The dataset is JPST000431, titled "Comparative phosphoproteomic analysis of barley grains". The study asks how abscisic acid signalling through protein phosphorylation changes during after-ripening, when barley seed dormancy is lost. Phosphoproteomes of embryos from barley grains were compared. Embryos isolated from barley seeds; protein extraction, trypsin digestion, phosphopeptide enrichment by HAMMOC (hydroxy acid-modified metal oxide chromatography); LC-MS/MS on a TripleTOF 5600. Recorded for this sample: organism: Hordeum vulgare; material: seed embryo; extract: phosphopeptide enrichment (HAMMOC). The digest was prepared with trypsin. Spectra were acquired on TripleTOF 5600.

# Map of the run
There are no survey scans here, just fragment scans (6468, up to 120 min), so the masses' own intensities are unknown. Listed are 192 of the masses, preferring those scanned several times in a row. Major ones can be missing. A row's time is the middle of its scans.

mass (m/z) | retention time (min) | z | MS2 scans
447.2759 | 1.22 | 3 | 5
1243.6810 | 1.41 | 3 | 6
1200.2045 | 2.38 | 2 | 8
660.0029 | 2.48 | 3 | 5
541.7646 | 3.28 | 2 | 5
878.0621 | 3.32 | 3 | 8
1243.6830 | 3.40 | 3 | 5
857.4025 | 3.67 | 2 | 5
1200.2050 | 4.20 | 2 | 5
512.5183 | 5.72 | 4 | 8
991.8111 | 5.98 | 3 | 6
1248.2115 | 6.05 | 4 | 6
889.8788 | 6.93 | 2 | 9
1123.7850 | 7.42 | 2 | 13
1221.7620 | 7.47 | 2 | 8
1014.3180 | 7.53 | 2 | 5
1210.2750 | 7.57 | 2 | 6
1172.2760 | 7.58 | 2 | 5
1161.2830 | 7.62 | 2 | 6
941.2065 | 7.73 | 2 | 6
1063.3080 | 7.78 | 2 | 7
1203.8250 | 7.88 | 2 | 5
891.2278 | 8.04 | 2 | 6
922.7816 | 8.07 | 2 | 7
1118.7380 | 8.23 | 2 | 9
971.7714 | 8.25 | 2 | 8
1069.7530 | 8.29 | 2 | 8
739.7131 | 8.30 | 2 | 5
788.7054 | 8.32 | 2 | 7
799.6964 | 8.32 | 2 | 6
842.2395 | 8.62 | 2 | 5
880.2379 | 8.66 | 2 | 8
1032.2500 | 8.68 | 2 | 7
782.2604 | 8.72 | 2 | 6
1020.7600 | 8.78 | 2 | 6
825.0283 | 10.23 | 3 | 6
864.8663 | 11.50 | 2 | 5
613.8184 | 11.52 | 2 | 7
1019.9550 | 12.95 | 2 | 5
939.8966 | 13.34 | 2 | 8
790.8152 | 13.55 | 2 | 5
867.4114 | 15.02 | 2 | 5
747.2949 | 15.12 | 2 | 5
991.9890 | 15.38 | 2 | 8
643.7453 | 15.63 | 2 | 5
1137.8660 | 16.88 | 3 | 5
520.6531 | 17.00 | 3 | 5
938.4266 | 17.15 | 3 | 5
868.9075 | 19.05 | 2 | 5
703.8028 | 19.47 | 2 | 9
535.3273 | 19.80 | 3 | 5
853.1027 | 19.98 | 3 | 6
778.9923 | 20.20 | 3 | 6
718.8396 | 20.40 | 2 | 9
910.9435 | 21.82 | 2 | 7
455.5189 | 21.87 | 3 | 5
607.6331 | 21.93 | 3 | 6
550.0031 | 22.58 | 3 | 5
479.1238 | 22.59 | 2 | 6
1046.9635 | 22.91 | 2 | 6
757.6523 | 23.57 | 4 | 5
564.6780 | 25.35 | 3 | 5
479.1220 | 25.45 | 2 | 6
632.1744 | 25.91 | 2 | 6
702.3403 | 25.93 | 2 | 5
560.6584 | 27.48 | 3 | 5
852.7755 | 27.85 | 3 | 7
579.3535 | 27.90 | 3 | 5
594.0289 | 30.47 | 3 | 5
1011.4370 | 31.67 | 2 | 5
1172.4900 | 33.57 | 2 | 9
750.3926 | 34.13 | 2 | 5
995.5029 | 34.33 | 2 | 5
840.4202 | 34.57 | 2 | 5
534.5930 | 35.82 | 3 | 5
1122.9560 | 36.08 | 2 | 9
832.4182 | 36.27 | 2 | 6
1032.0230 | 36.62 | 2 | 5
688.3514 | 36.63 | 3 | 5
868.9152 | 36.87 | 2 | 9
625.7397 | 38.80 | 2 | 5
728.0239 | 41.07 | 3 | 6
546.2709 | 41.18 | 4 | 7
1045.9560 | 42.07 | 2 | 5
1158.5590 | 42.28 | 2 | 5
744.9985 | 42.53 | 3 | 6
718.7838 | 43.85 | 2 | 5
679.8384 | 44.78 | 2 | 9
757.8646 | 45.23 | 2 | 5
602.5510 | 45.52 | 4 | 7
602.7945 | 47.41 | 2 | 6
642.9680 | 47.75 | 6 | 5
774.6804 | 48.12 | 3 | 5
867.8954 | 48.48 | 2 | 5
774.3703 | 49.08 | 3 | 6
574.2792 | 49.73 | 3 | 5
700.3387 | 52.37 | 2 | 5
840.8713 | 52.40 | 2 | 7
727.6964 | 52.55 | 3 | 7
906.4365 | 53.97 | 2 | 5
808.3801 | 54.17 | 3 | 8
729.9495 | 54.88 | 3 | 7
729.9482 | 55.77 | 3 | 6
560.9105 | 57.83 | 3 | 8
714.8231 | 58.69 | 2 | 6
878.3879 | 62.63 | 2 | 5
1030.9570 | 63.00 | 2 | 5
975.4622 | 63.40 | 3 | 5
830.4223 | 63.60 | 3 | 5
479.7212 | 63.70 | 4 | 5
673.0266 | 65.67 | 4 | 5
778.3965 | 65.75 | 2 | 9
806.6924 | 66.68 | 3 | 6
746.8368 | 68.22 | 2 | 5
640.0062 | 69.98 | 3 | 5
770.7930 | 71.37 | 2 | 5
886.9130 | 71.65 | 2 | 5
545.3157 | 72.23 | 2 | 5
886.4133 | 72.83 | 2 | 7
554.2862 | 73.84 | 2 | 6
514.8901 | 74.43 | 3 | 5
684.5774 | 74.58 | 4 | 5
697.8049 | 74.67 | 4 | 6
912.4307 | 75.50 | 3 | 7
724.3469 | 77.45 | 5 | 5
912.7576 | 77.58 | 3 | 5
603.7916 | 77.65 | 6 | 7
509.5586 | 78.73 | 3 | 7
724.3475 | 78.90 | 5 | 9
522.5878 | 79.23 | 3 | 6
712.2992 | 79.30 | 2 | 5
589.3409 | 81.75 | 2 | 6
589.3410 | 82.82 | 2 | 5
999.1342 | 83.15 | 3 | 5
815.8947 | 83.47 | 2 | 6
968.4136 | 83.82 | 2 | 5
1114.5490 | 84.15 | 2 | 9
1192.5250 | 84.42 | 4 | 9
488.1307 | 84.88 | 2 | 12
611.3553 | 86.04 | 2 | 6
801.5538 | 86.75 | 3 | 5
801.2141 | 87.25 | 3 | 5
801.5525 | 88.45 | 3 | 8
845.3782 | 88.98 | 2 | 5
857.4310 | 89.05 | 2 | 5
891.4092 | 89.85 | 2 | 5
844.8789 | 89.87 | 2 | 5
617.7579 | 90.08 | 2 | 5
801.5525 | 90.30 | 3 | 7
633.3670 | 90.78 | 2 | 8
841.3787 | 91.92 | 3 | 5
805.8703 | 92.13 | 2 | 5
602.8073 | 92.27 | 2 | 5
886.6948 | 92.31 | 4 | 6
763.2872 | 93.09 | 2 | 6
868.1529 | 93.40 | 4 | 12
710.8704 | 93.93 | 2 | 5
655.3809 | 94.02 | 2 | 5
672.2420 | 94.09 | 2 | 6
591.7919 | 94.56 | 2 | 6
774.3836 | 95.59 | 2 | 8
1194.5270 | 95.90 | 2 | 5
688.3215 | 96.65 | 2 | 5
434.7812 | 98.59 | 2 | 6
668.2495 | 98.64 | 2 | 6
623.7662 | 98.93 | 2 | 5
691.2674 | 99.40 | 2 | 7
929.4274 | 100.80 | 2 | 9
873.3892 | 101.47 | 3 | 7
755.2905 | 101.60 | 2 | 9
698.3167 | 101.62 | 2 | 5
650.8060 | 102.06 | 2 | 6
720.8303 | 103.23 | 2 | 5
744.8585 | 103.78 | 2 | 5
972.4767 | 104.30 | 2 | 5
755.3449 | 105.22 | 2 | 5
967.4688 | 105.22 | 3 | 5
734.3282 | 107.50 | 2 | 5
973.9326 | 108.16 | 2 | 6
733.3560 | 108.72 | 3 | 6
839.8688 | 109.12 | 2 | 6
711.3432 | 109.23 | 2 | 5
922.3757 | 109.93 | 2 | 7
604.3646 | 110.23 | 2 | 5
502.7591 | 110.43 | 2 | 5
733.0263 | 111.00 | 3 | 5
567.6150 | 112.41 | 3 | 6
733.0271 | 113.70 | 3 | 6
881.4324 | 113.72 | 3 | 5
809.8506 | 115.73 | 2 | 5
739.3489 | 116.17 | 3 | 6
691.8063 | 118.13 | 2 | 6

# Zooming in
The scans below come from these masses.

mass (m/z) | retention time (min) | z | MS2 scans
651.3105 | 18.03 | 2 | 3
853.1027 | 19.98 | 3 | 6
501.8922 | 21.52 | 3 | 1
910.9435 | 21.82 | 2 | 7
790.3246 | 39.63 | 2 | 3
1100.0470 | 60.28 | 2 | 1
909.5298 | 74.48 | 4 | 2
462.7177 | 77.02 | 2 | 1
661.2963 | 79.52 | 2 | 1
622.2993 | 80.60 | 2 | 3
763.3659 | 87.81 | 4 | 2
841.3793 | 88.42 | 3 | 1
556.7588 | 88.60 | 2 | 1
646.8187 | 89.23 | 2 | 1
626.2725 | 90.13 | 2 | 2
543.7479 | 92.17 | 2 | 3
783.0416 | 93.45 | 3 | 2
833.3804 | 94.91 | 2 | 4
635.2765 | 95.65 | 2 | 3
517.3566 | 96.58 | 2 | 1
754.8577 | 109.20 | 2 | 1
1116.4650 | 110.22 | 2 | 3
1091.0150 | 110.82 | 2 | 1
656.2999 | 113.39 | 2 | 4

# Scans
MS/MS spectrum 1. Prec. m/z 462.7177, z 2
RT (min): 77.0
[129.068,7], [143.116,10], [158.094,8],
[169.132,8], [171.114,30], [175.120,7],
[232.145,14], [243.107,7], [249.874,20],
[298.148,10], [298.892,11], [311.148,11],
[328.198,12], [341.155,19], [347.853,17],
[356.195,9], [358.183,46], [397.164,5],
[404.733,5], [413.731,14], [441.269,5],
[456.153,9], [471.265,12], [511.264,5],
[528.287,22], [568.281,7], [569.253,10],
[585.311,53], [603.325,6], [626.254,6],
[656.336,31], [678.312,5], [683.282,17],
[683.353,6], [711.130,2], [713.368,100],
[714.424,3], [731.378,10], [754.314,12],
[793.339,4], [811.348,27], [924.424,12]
What each peak is: 175.120 (y(1) +R), 456.153 (y(4) +GS(+79.97)G), 569.253 (y(5) +L), 626.254 (y(6) +G), 683.282 (y(7) +G), 754.314 (y(8) +A), 811.348 (y(9) +G), 171.114 (b(2) +IG), 356.195 (b(5) +AGG), 158.094 (y(1)-NH3), 358.183 (y(4)-H3PO4), 471.265 (y(5)-H3PO4), 528.287 (y(6)-H3PO4), 585.311 (y(7)-H3PO4), 656.336 (y(8)-H3PO4), 713.368 (y(9)-H3PO4), 793.339 (y(9)-H2O), 397.164 (y(9)-H2O(2+)), 143.116 (a(2)), 328.198 (a(5)), 413.731 (parent-H3PO4(2+)), 129.068 (internal-GA), 243.107 (internal-GAGG)
Interpretation: IGAGGLGS(+79.97)GR
Probability correct: 99%

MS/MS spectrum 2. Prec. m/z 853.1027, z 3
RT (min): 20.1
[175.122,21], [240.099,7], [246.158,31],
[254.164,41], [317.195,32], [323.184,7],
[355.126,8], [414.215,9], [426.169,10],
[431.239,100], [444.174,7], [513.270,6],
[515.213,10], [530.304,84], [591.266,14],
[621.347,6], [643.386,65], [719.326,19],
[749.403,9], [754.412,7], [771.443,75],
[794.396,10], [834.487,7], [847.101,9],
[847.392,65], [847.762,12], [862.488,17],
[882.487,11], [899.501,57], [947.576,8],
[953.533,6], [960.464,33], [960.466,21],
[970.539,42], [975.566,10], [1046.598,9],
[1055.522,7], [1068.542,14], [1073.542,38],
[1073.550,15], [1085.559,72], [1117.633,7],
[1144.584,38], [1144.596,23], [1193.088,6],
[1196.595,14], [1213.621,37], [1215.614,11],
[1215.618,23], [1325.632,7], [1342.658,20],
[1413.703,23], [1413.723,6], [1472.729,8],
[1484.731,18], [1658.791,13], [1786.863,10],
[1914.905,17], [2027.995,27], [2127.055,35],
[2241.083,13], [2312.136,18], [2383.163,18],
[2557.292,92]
What each peak is: 175.122 (y(1) +R), 246.158 (y(2) +A), 317.195 (y(3) +A), 431.239 (y(4) +N), 530.304 (y(5) +V), 643.386 (y(6) +I), 771.443 (y(7) +Q), 899.501 (y(8) +Q), 970.539 (y(9) +A), 1085.559 (y(10) +D), 1213.621 (y(11) +Q), 1342.658 (y(12) +E), 1413.703 (y(13) +A), 1484.731 (y(14) +A), 254.164 (b(2) +RP), 591.266 (b(5) +S(+79.97)GI), 719.326 (b(6) +Q), 847.392 (b(7) +Q), 960.466 (b(8) +L), 1073.550 (b(9) +L), 1144.584 (b(10) +A), 1215.618 (b(11) +A), 1472.729 (b(13) +EQ), 794.396 (b(14)(2+) +D), 1658.791 (b(15) +A), 1786.863 (b(16) +Q), 1914.905 (b(17) +Q), 2027.995 (b(18) +I), 2127.055 (b(19) +V), 2241.083 (b(20) +N), 2312.136 (b(21) +A), 2383.163 (b(22) +A), 414.215 (y(4)-NH3), 513.270 (y(5)-NH3), 754.412 (y(7)-NH3), 882.487 (y(8)-NH3), 953.533 (y(9)-NH3), 1068.542 (y(10)-NH3), 1196.595 (y(11)-NH3), 1325.632 (y(12)-NH3), 323.184 (b(3)-H3PO4), 621.347 (b(6)-H3PO4), 749.403 (b(7)-H3PO4), 862.488 (b(8)-H3PO4), 975.566 (b(9)-H3PO4), 1055.522 (b(9)-H2O), 1046.598 (b(10)-H3PO4), 1117.633 (b(11)-H3PO4), 847.101 (parent-H2O(3+)), 2557.292 (parent), 444.174 (internal-AEQD)
Interpretation: RPS(+79.97)GIQQLLAAEQDAQQIVNAAR
Probability correct: 99%

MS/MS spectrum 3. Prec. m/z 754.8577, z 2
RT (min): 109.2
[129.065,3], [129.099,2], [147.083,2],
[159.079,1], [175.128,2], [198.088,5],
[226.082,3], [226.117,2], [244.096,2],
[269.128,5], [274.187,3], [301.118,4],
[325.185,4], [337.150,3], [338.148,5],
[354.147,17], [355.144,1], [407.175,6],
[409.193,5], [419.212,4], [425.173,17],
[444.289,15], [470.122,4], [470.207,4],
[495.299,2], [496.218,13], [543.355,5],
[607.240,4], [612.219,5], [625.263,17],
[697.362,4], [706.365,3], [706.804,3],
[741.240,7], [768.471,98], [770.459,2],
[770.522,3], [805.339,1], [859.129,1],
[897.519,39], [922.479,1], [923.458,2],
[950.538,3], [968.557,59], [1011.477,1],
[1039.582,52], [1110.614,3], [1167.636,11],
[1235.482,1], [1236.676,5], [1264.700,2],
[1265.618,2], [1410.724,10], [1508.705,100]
What each peak is: 274.187 (y(2) +VR), 444.289 (y(4) +AV), 543.355 (y(5) +V), 768.471 (y(7) +PQ), 897.519 (y(8) +E), 968.557 (y(9) +A), 1039.582 (y(10) +A), 1110.614 (y(11) +A), 1167.636 (y(12) +G), 470.122 (b(5)), 741.240 (b(8) +AAE), 950.538 (y(9)-H2O), 1236.676 (y(13)-H3PO4), 244.096 (b(3)-H3PO4), 301.118 (b(4)-H3PO4), 1508.705 (parent), 129.065 (internal-GA), 226.117 (internal-PQ), 325.185 (internal-PQV)
Interpretation: SSS(+79.97)GAAAEPQVAVVR
Probability correct: 40%
Also possible: S(+79.97)SSGAAAEPQVAVVR 40%; SS(+79.97)SGAAAEPQVAVVR 15%
Same sequence; the site is what is uncertain.

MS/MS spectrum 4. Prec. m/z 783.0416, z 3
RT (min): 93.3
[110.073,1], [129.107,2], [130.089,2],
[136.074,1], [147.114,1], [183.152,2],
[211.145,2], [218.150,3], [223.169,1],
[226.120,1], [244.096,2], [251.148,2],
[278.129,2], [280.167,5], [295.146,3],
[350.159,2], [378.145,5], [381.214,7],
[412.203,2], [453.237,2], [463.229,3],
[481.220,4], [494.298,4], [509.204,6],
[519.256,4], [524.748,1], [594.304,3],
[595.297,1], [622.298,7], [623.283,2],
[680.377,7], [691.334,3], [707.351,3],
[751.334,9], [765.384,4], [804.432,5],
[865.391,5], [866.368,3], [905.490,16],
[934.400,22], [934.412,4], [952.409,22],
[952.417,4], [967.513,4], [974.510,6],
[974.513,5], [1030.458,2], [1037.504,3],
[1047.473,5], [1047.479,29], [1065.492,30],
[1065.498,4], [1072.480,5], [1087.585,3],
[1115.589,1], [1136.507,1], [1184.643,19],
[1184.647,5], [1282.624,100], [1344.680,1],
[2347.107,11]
What each peak is: 147.114 (y(1) +K), 218.150 (y(2) +A), 381.214 (y(3) +Y), 494.298 (y(4) +L), 680.377 (y(5) +W), 905.490 (y(7) +PQ), 1072.480 (y(8) +S(+79.97)), 1282.624 (y(10) +PL), 244.096 (b(2) +DQ), 509.204 (b(4) +QH), 622.298 (b(5) +L), 751.334 (b(6) +E), 865.391 (b(7) +N), 952.409 (b(8) +S), 1065.498 (b(9) +I), 1065.492 (b(17)(2+)), 974.510 (y(8)-H3PO4), 1087.585 (y(9)-H3PO4), 1184.647 (y(10)-H3PO4), 934.400 (b(8)-H2O), 1047.479 (b(9)-H2O), 524.748 (b(9)-NH3(2+)), 1344.680 (b(12)-H3PO4), 594.304 (a(5)), 1037.504 (a(9)), 2347.107 (parent), 211.145 (internal-IP), 226.120 (internal-PQ), 251.148 (internal-HL), 378.145 (internal-PLS(+79.97)), 110.073 (imm(H)), 136.074 (imm(Y))
Interpretation: DQQHLENSIPLS(+79.97)PQWLYAK
Probability correct: 99%

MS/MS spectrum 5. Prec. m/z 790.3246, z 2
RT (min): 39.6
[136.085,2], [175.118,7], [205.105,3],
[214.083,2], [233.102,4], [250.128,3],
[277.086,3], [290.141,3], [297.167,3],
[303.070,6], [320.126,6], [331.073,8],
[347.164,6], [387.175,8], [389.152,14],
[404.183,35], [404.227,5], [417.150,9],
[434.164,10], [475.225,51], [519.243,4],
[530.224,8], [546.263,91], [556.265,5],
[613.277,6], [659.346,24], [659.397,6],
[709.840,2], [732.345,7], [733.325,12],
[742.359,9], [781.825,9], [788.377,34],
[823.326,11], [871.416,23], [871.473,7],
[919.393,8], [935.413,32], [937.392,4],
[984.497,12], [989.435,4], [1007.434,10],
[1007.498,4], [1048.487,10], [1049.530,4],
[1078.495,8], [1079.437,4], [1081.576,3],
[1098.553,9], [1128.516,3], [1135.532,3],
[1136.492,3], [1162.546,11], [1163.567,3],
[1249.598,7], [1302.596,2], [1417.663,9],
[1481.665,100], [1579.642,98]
What each peak is: 175.118 (y(1) +R), 290.141 (y(2) +D), 347.164 (y(3) +G), 404.183 (y(4) +G), 475.225 (y(5) +A), 546.263 (y(6) +A), 659.346 (y(7) +L), 788.377 (y(8) +E), 935.413 (y(9) +M(+15.99)), 1162.546 (y(11) +NL), 1249.598 (y(12) +S), 331.073 (b(2) +S(+79.97)Y), 1098.553 (y(11)-CH4SO), 320.126 (b(3)-H3PO4), 434.164 (b(4)-H3PO4), 823.326 (b(7)-H3PO4), 1007.434 (b(9)-H3PO4), 1078.495 (b(10)-H3PO4), 303.070 (a(2)), 781.825 (parent-NH3(2+)), 1579.642 (parent), 277.086 (internal-M(+15.99)E)
Interpretation: S(+79.97)YSNLM(+15.99)ELAAGGDR
Probability correct: 95%

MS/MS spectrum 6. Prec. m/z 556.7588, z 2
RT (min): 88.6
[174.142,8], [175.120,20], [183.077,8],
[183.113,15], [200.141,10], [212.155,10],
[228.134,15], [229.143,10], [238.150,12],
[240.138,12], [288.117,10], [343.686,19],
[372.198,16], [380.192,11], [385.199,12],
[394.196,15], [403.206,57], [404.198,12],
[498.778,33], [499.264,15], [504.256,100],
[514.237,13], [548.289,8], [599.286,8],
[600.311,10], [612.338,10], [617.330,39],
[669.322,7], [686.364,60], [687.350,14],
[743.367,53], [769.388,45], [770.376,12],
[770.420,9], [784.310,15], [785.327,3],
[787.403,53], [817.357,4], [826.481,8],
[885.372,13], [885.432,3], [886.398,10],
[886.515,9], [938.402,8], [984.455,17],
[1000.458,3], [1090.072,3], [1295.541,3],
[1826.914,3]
What each peak is: 175.120 (y(1) +R), 403.206 (y(4) +GGN), 504.256 (y(5) +T), 617.330 (y(6) +L), 984.455 (y(9) +VTS(+79.97)), 228.134 (b(3) +GAV), 938.402 (b(10)), 600.311 (y(6)-NH3), 686.364 (y(7)-H3PO4), 343.686 (y(7)-H3PO4(2+)), 787.403 (y(8)-H3PO4), 612.338 (b(7)-H3PO4), 200.141 (a(3))
Interpretation: GAVTS(+79.97)LTGGNR
Probability correct: 99%

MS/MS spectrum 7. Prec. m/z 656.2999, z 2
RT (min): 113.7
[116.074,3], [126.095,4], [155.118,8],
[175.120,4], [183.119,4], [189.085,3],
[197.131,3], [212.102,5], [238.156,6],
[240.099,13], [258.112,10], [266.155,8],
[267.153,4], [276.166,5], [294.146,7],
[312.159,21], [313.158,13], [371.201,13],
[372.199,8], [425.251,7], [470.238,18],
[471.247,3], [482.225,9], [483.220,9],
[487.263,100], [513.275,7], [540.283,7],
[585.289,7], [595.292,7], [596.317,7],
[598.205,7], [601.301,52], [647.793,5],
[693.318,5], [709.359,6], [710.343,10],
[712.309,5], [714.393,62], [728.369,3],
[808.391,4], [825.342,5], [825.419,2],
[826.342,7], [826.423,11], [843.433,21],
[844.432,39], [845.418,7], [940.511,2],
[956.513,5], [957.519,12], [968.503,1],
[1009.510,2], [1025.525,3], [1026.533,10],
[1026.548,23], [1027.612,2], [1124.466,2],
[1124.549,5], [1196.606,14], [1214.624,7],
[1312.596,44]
What each peak is: 175.120 (y(1) +R), 276.166 (y(2) +T), 487.263 (y(4) +PN), 601.301 (y(5) +N), 714.393 (y(6) +L), 843.433 (y(7) +E), 956.513 (y(8) +L), 189.085 (b(2) +ST), 598.205 (b(5) +S(+79.97)LE), 825.342 (b(7) +LN), 372.199 (y(3)-H2O), 470.238 (y(4)-NH3), 825.419 (y(7)-H2O), 1025.525 (y(9)-H3PO4), 513.275 (y(9)-H3PO4(2+)), 258.112 (b(3)-H3PO4), 647.793 (parent-NH3(2+)), 212.102 (internal-NP)
Interpretation: STS(+79.97)LELNPNTR
Probability correct: 90%

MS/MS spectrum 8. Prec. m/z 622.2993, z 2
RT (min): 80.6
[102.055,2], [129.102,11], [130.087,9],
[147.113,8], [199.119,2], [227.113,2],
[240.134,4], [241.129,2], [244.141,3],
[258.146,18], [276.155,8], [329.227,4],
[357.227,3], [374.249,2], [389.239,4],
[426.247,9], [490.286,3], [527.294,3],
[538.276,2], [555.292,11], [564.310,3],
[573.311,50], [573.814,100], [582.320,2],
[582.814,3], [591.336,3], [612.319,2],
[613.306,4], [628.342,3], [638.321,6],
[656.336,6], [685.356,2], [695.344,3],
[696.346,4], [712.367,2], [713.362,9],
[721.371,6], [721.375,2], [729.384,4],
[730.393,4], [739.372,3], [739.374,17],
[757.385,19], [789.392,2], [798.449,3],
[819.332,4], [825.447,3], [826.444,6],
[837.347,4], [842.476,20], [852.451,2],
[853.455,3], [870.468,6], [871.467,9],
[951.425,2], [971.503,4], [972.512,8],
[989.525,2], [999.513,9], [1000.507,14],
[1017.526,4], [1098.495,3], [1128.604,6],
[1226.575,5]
What each peak is: 147.113 (y(1) +K), 276.155 (y(2) +E), 389.239 (y(3) +L), 490.286 (y(4) +T), 591.336 (y(5) +T), 244.141 (b(2) +RS), 357.227 (b(3) +I), 129.102 (y(1)-H2O), 130.087 (y(1)-NH3), 258.146 (y(2)-H2O), 789.392 (y(7)-H3PO4), 989.525 (y(9)-H3PO4), 227.113 (b(2)-NH3), 426.247 (b(4)-H3PO4), 555.292 (b(5)-H3PO4), 656.336 (b(6)-H3PO4), 757.385 (b(7)-H3PO4), 837.347 (b(7)-H2O), 870.468 (b(8)-H3PO4), 951.425 (b(8)-NH3), 999.513 (b(9)-H3PO4), 329.227 (a(3)), 573.311 (parent-H3PO4(2+)), 102.055 (imm(E))
Interpretation: RSIS(+79.97)ETTLEK
Probability correct: 99%

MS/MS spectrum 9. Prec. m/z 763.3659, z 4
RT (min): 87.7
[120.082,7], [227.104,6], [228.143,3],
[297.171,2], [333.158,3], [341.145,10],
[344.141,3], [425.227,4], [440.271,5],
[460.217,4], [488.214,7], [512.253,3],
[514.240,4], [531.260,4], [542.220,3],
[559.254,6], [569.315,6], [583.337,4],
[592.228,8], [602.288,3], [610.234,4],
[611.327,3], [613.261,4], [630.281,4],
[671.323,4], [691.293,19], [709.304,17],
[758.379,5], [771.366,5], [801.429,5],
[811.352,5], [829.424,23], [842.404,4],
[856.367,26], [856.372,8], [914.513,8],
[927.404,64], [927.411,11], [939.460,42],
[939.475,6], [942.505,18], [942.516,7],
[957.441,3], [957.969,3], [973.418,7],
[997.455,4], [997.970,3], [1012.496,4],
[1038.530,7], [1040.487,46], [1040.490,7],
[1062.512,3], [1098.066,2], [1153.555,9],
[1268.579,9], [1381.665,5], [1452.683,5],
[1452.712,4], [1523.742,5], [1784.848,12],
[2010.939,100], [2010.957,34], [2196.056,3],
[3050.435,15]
What each peak is: 440.271 (y(3) +HRK), 569.315 (y(4) +E), 771.366 (y(6) +SD), 842.404 (y(7) +A), 939.460 (y(8) +P), 1038.530 (y(9) +V), 1153.555 (y(10) +D), 1268.579 (y(11) +D), 1381.665 (y(12) +L), 1452.712 (y(13) +A), 1523.742 (y(14) +A), 1784.848 (y(16) +NF), 957.441 (y(17)(2+) +E), 2010.957 (y(18) +P), 1062.512 (y(19)(2+) +L), 228.143 (b(2) +RA), 610.234 (b(5) +S(+79.97)QS), 709.304 (b(6) +V), 856.372 (b(7) +F), 927.411 (b(8) +A), 1040.490 (b(9) +L), 1452.683 (b(26)(2+)), 997.455 (y(18)-NH3(2+)), 297.171 (b(3)-H3PO4), 425.227 (b(4)-H3PO4), 512.253 (b(5)-H3PO4), 592.228 (b(5)-H2O), 611.327 (b(6)-H3PO4), 691.293 (b(6)-H2O), 829.424 (b(8)-H3PO4), 942.516 (b(9)-H3PO4), 957.969 (b(18)-H3PO4(2+)), 997.970 (b(18)-H2O(2+)), 1012.496 (a(9)), 3050.435 (parent), 227.104 (internal-PE), 333.158 (internal-NFA), 341.145 (internal-PEN), 488.214 (internal-PENF), 120.082 (imm(F))
Interpretation: RAS(+79.97)QSVFALPENFAALDDVPASDEHRK
Probability correct: 98%

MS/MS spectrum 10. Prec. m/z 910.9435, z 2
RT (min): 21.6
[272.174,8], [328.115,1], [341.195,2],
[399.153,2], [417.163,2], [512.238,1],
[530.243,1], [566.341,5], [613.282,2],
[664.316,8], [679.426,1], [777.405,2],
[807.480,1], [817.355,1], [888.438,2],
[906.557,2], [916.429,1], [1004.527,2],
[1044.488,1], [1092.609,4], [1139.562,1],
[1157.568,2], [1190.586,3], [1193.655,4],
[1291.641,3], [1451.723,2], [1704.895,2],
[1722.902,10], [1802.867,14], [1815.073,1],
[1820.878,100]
What each peak is: 272.174 (y(2) +PR), 664.316 (y(5) +PKS(+79.97)), 777.405 (y(6) +L), 1004.527 (y(8) +VQ), 1190.586 (y(10) +GE), 1291.641 (y(11) +T), 417.163 (b(4)), 530.243 (b(5) +L), 817.355 (b(8) +TGE), 916.429 (b(9) +V), 1044.488 (b(10) +Q), 1157.568 (b(11) +L), 341.195 (y(3)-H3PO4), 566.341 (y(5)-H3PO4), 679.426 (y(6)-H3PO4), 807.480 (y(7)-H3PO4), 888.438 (y(7)-NH3), 906.557 (y(8)-H3PO4), 1092.609 (y(10)-H3PO4), 1193.655 (y(11)-H3PO4), 328.115 (b(3)-H2O), 399.153 (b(4)-H2O), 512.238 (b(5)-H2O), 613.282 (b(6)-H2O), 1139.562 (b(11)-H2O), 1451.723 (b(14)-H3PO4), 1820.878 (parent)
Interpretation: ETDALTGEVQLPKS(+79.97)PR
Probability correct: 99%

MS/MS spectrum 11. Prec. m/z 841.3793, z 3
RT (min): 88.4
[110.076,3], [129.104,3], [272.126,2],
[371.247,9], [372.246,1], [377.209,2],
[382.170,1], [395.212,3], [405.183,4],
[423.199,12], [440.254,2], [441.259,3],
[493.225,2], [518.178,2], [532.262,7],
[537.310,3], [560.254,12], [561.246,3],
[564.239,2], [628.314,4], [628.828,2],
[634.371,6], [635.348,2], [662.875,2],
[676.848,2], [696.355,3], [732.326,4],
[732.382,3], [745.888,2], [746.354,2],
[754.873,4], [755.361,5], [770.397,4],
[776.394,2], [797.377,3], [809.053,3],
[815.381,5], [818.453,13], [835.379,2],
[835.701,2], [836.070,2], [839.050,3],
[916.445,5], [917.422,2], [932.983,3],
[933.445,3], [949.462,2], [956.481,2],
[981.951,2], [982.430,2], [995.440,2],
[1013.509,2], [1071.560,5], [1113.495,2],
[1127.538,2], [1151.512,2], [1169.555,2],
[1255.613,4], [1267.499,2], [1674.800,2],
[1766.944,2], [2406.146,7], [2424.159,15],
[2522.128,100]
What each peak is: 371.247 (y(3) +PVR), 916.445 (y(8)), 1267.499 (y(11) +PSS(+79.97)), 981.951 (y(19)(2+)), 423.199 (b(4)), 560.254 (b(5) +H), 815.381 (b(8) +PAS), 1127.538 (b(12)), 1255.613 (b(13) +K), 628.314 (b(13)(2+)), 676.848 (b(14)(2+) +P), 440.254 (y(4)-H3PO4), 537.310 (y(5)-H3PO4), 634.371 (y(6)-H3PO4), 818.453 (y(8)-H3PO4), 493.225 (y(9)-H3PO4(2+)), 1169.555 (y(11)-H3PO4), 405.183 (b(4)-H2O), 797.377 (b(8)-H2O), 754.873 (b(16)-H3PO4(2+)), 532.262 (a(5)), 835.379 (parent-H2O(3+)), 835.701 (parent-NH3(3+)), 2522.128 (parent)
Interpretation: (+42.01)-AATHHPASPTGGKPSS(+79.97)PSPPS(+79.97)PVR
Probability correct: 90%

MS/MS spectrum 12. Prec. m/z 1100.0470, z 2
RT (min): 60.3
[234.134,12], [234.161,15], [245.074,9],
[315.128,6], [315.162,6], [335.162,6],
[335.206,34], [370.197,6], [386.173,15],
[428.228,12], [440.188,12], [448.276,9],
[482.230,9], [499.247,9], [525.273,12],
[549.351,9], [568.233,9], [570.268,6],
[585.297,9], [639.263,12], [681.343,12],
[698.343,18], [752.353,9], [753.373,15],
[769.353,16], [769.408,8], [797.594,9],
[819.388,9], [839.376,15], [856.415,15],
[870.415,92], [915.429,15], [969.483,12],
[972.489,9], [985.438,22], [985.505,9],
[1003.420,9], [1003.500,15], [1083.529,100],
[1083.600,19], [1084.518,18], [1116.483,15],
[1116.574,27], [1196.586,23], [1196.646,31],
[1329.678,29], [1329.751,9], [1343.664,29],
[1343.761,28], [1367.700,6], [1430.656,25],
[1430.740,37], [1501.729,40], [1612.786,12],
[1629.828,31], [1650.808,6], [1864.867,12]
What each peak is: 448.276 (y(4)), 870.415 (y(8)), 969.483 (y(9) +V), 1083.529 (y(10) +N), 1343.664 (y(12) +FI), 1430.740 (y(13) +S), 1501.729 (y(14) +A), 1629.828 (y(15) +Q), 972.489 (y(18)(2+) +NEA), 499.247 (b(5)), 698.343 (b(7) +AQ), 856.415 (b(9) +AS), 1003.500 (b(10) +F), 1116.574 (b(11) +I), 1329.678 (b(13) +NV), 1650.808 (b(16) +SM(+15.99)S), 1612.786 (y(15)-NH3), 482.230 (b(5)-NH3), 752.353 (b(8)-NH3), 839.376 (b(9)-NH3), 315.128 (internal-ANE)
Interpretation: AIANEAQASFINVSM(+15.99)STITSK
Probability correct: 99%

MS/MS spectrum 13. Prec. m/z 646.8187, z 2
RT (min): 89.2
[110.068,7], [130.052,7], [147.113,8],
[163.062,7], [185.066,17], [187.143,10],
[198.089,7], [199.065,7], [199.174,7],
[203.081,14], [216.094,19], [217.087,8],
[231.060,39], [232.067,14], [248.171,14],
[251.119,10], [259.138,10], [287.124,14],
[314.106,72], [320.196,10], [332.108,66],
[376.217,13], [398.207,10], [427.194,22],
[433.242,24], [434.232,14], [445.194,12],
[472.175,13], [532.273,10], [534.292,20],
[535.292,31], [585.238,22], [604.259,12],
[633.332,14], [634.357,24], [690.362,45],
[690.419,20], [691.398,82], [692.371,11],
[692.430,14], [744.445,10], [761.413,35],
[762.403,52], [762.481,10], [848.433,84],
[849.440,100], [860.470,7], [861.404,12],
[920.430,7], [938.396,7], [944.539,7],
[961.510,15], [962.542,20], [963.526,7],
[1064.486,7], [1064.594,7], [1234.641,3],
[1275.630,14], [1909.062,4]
What each peak is: 147.113 (y(1) +K), 376.217 (y(4) +GAT), 433.242 (y(5) +G), 534.292 (y(6) +T), 761.413 (y(9) +AGV), 848.433 (y(10) +S), 231.060 (b(2) +DD), 332.108 (b(3) +T), 445.194 (b(4) +L)
Interpretation: DDTLSAGVTGGATK
Probability correct: 99%

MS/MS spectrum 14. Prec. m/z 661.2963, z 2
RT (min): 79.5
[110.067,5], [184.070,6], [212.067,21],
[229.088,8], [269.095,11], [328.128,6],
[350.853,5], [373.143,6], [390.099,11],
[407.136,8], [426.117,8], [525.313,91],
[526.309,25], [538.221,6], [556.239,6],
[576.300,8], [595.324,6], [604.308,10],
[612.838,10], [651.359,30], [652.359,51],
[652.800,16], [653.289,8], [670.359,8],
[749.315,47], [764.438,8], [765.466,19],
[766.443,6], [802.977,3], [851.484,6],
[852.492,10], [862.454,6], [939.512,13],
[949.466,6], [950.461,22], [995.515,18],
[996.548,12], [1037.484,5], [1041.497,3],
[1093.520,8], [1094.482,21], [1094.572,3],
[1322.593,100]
What each peak is: 525.313 (y(5)), 949.466 (y(9)), 1093.520 (y(11) +GS), 373.143 (b(4)), 651.359 (y(7)-H3PO4), 764.438 (y(8)-H3PO4), 851.484 (y(9)-H3PO4), 995.515 (y(11)-H3PO4), 212.067 (b(2)-NH3), 556.239 (b(6)-NH3)
Interpretation: NNGSSIGS(+79.97)PGPVR
Probability correct: 90%

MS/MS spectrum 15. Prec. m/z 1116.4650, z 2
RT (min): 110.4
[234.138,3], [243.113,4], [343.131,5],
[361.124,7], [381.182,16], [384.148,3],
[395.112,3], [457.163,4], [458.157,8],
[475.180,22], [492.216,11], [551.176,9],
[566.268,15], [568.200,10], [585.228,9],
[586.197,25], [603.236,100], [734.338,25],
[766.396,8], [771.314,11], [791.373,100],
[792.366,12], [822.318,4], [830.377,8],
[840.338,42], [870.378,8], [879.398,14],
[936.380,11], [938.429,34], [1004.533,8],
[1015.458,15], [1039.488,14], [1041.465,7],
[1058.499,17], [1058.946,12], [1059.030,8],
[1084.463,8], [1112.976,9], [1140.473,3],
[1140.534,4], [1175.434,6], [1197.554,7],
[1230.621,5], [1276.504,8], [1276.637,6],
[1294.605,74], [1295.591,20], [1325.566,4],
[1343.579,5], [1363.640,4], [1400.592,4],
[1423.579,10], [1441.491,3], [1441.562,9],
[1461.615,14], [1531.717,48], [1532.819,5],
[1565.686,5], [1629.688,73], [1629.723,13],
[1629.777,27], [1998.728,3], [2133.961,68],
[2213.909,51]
What each peak is: 381.182 (y(3) +M(+15.99)SK), 566.268 (y(5) +GQ), 734.338 (y(7) +PA), 791.373 (y(8) +G), 938.429 (y(9) +F), 1039.488 (y(10) +T), 1140.534 (y(11) +T), 1197.554 (y(12) +G), 1294.605 (y(13) +P), 1461.615 (y(14) +S(+79.97)), 1629.688 (y(16) +PA), 879.398 (y(17)(2+) +Q), 1015.458 (y(20)(2+) +SAN), 1058.946 (y(21)(2+) +S), 475.180 (b(5)), 603.236 (b(6) +Q), 771.314 (b(8) +PA), 1441.562 (b(14)), 492.216 (y(4)-NH3), 1363.640 (y(14)-H3PO4), 1531.717 (y(16)-H3PO4), 830.377 (y(17)-H3PO4(2+)), 870.378 (y(17)-H2O(2+)), 343.131 (b(4)-H2O), 457.163 (b(5)-H2O), 458.157 (b(5)-NH3), 585.228 (b(6)-H2O), 840.338 (b(9)-H3PO4), 1175.434 (b(12)-H2O), 1276.504 (b(13)-H2O), 1343.579 (b(14)-H3PO4), 1423.579 (b(14)-H2O), 1400.592 (b(15)-H3PO4), 1084.463 (parent-CH4SO(2+))
Interpretation: DSSANQPAS(+79.97)PGTTFGPAGQM(+15.99)SK
Probability correct: 99%

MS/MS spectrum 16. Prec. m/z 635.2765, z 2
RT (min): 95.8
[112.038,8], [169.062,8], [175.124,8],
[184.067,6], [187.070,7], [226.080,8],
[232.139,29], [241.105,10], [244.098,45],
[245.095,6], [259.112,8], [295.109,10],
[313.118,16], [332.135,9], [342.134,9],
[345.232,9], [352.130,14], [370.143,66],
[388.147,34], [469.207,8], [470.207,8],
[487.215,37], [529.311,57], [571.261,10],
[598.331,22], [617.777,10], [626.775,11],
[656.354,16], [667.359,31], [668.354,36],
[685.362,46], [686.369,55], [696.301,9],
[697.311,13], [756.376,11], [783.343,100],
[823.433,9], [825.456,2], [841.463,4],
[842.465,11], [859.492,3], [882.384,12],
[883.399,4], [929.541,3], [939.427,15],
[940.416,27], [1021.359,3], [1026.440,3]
What each peak is: 232.139 (y(2) +GR), 529.311 (y(5) +PSL), 696.301 (y(6) +S(+79.97)), 783.343 (y(7) +S), 939.427 (y(9) +GV), 187.070 (b(2) +(+42.01)-SG), 388.147 (b(5) +GSG), 487.215 (b(6) +V), 598.331 (y(6)-H3PO4), 685.362 (y(7)-H3PO4), 841.463 (y(9)-H3PO4), 169.062 (b(2)-H2O), 226.080 (b(3)-H2O), 313.118 (b(4)-H2O), 370.143 (b(5)-H2O), 469.207 (b(6)-H2O), 626.775 (parent-NH3(2+))
Interpretation: (+42.01)-SGGSGVSS(+79.97)PSLGR
Probability correct: 99%

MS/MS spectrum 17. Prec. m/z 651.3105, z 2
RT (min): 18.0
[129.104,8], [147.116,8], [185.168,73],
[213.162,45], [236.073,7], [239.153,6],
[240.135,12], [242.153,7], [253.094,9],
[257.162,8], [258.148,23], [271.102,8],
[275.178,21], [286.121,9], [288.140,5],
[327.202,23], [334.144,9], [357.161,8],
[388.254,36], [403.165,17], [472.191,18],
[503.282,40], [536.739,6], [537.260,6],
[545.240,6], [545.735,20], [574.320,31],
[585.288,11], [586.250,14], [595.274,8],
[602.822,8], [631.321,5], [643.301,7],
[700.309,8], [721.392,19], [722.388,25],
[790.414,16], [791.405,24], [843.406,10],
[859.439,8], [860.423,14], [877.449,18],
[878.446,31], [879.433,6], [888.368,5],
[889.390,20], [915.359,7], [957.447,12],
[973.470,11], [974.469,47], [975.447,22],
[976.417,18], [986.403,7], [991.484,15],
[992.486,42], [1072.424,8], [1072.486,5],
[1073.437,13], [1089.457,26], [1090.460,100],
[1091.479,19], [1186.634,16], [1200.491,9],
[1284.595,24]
What each peak is: 388.254 (y(3) +LQK), 503.282 (y(4) +D), 574.320 (y(5) +A), 721.392 (y(6) +F), 1089.457 (y(9) +NSS(+79.97)), 545.240 (y(9)(2+)), 213.162 (b(2) +LV), 327.202 (b(3) +N), 257.162 (y(2)-H2O), 258.148 (y(2)-NH3), 790.414 (y(7)-H3PO4), 877.449 (y(8)-H3PO4), 991.484 (y(9)-H3PO4), 1072.424 (y(9)-NH3), 586.250 (y(10)-NH3(2+)), 185.168 (a(2))
Interpretation: LVNSS(+79.97)FADLQK
Probability correct: 90%
Also possible: LVNS(+79.97)SFADLQK 10%
Same sequence; the site is what is uncertain.

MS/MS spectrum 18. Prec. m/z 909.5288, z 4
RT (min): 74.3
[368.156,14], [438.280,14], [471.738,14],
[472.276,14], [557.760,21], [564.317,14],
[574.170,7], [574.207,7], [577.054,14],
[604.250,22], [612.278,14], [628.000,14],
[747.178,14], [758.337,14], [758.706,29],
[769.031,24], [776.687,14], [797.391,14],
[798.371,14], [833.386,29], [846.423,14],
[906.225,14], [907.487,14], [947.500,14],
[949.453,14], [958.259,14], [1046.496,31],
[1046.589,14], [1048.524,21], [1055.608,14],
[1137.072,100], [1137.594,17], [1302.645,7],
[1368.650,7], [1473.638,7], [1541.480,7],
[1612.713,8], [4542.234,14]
What each peak is: no ion series assigned
Interpretation: none found

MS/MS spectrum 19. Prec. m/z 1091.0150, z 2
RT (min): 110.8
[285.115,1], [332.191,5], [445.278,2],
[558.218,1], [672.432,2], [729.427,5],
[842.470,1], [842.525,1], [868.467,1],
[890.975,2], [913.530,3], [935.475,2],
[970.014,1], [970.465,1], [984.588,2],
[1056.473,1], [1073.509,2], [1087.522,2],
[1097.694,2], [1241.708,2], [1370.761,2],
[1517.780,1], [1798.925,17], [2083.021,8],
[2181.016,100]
What each peak is: 332.191 (y(3) +GQK), 445.278 (y(4) +I), 729.427 (y(7) +GNL), 842.525 (y(8) +L), 913.530 (y(9) +A), 984.588 (y(10) +A), 1241.708 (y(13) +GSL), 1370.761 (y(14) +E), 1517.780 (y(15) +M(+15.99)), 1798.925 (y(18) +PPS), 935.475 (y(19)(2+) +A), 890.975 (y(18)-H2O(2+)), 970.014 (y(20)-H2O(2+)), 285.115 (b(4)-H3PO4), 2181.016 (parent), 558.218 (internal-PPSM(+15.99)E)
Interpretation: S(+79.97)GSAPPSM(+15.99)EGSLAALGNLIGQK
Probability correct: 60%
Also possible: SGS(+79.97)APPSM(+15.99)EGSLAALGNLIGQK 40%
Same sequence; the site is what is uncertain.

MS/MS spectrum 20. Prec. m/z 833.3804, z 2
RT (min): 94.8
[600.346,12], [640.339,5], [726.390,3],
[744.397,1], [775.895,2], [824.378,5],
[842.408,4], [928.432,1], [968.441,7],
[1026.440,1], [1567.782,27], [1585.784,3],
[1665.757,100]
What each peak is: 600.346 (y(5)), 824.378 (y(7) +GS(+79.97)), 1026.440 (y(9) +SD), 640.339 (b(6)), 842.408 (b(8) +SD), 726.390 (y(7)-H3PO4), 928.432 (y(9)-H3PO4), 968.441 (b(10)-H3PO4)
Interpretation: RSPLADSDGS(+79.97)PSLQR
Probability correct: 60%

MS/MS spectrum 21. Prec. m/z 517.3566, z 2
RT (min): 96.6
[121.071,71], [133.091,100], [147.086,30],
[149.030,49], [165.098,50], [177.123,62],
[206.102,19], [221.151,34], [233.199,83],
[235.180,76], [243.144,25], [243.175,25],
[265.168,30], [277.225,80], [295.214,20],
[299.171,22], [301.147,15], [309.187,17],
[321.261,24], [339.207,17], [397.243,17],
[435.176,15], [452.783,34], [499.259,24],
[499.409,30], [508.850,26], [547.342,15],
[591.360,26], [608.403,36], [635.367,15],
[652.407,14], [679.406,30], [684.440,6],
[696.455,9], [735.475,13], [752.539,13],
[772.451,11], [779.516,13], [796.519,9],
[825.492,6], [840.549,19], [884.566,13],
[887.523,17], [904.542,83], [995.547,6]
What each peak is: no ion series assigned
Interpretation: not identified

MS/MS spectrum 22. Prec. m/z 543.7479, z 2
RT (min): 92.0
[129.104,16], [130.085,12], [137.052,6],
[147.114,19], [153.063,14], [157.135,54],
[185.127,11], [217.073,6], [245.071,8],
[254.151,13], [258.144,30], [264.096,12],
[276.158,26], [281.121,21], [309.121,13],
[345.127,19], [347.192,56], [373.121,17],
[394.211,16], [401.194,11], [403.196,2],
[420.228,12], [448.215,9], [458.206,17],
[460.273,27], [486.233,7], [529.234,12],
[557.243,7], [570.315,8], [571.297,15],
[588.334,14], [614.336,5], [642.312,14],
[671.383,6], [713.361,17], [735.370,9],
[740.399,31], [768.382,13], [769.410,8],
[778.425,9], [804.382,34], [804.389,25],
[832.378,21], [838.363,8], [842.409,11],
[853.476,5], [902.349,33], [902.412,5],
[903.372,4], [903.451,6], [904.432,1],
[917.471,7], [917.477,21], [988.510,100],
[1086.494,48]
What each peak is: 147.114 (y(1) +K), 276.158 (y(2) +E), 347.192 (y(3) +A), 460.273 (y(4) +L), 588.334 (y(5) +Q), 735.370 (y(6) +M(+15.99)), 185.127 (b(2) +AL), 130.085 (y(1)-NH3), 258.144 (y(2)-H2O), 570.315 (y(5)-H2O), 804.389 (y(7)-H3PO4), 917.477 (y(8)-H3PO4), 254.151 (b(3)-H3PO4), 529.234 (b(5)-H3PO4), 713.361 (b(7)-H3PO4), 842.409 (b(8)-H3PO4), 157.135 (a(2)), 1086.494 (parent)
Interpretation: ALS(+79.97)M(+15.99)QLAEK
Probability correct: 99%

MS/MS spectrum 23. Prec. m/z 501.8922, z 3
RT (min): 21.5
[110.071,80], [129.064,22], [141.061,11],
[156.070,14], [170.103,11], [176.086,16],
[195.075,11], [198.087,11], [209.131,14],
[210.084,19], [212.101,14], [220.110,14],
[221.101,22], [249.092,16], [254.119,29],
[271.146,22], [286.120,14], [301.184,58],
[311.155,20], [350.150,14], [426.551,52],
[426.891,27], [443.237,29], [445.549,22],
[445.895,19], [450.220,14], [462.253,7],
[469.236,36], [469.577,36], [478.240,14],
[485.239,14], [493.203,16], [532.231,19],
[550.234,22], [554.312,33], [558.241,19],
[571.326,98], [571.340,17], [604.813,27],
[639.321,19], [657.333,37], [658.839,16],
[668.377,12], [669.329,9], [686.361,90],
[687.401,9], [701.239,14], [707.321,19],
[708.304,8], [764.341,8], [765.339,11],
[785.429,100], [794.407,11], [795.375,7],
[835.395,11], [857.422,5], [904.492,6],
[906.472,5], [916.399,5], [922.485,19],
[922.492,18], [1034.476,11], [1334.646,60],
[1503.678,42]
What each peak is: 301.184 (y(3) +PGK), 571.326 (y(5) +NR), 686.361 (y(6) +D), 785.429 (y(7) +V), 922.485 (y(8) +H), 604.813 (y(11)(2+) +GTQ), 129.064 (b(2) +AG), 554.312 (y(5)-NH3), 669.329 (y(6)-NH3), 904.492 (y(8)-H2O), 639.321 (y(12)-H3PO4(2+)), 1334.646 (y(13)-H3PO4), 708.304 (y(13)-NH3(2+)), 198.087 (b(3)-H3PO4), 701.239 (b(7)-H2O), 469.236 (parent-H3PO4(3+)), 1503.678 (parent), 110.071 (imm(H))
Interpretation: AGS(+79.97)GTQHVDNRPGK
Probability correct: 98%

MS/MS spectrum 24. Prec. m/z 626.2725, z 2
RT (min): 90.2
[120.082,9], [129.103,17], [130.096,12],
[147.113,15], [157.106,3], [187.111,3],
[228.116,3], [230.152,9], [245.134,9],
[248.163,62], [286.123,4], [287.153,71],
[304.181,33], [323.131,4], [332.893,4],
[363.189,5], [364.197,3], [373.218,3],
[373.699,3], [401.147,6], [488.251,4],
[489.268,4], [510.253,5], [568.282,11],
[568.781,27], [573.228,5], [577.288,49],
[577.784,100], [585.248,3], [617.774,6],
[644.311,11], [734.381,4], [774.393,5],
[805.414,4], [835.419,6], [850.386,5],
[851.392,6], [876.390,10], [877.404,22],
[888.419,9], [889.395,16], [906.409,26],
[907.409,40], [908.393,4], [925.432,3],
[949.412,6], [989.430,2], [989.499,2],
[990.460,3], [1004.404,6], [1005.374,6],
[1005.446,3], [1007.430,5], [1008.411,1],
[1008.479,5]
What each peak is: 147.113 (y(1) +K), 248.163 (y(2) +T), 363.189 (y(3) +D), 510.253 (y(4) +F), 304.181 (b(2) +FR), 1004.404 (b(8)), 129.103 (y(1)-H2O), 230.152 (y(2)-H2O), 850.386 (y(8)-H3PO4), 287.153 (b(2)-NH3), 644.311 (b(6)-H3PO4), 906.409 (b(8)-H3PO4), 577.288 (parent-H3PO4(2+)), 617.774 (parent-NH3(2+)), 120.082 (imm(F))
Interpretation: FRPS(+79.97)SSFDTK
Probability correct: 40%
Also possible: FRPSSS(+79.97)FDTK 30%; FRPSS(+79.97)SFDTK 25%
Same sequence; the site is what is uncertain.

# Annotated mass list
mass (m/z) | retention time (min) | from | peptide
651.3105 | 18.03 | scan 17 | LVNSS(+79.97)FADLQK (site uncertain)
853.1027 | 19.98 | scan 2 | RPS(+79.97)GIQQLLAAEQDAQQIVNAAR
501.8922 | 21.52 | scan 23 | AGS(+79.97)GTQHVDNRPGK
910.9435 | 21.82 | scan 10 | ETDALTGEVQLPKS(+79.97)PR
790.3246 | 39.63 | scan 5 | S(+79.97)YSNLM(+15.99)ELAAGGDR
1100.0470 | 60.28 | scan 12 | AIANEAQASFINVSM(+15.99)STITSK
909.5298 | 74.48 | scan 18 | unknown
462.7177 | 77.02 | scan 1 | IGAGGLGS(+79.97)GR
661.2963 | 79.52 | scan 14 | NNGSSIGS(+79.97)PGPVR
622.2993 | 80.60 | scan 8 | RSIS(+79.97)ETTLEK
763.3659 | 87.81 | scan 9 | RAS(+79.97)QSVFALPENFAALDDVPASDEHRK
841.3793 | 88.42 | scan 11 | (+42.01)-AATHHPASPTGGKPSS(+79.97)PSPPS(+79.97)PVR
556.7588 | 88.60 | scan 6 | GAVTS(+79.97)LTGGNR
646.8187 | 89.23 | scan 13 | DDTLSAGVTGGATK
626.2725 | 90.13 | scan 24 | FRPS(+79.97)SSFDTK (site uncertain)
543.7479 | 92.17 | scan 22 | ALS(+79.97)M(+15.99)QLAEK
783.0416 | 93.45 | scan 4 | DQQHLENSIPLS(+79.97)PQWLYAK
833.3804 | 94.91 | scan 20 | RSPLADSDGS(+79.97)PSLQR (uncertain)
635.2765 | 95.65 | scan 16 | (+42.01)-SGGSGVSS(+79.97)PSLGR
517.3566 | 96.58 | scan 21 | unknown
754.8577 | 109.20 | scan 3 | SSS(+79.97)GAAAEPQVAVVR (site uncertain)
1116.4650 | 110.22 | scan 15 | DSSANQPAS(+79.97)PGTTFGPAGQM(+15.99)SK
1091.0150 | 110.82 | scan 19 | S(+79.97)GSAPPSM(+15.99)EGSLAALGNLIGQK (site uncertain)
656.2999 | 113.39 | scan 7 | STS(+79.97)LELNPNTR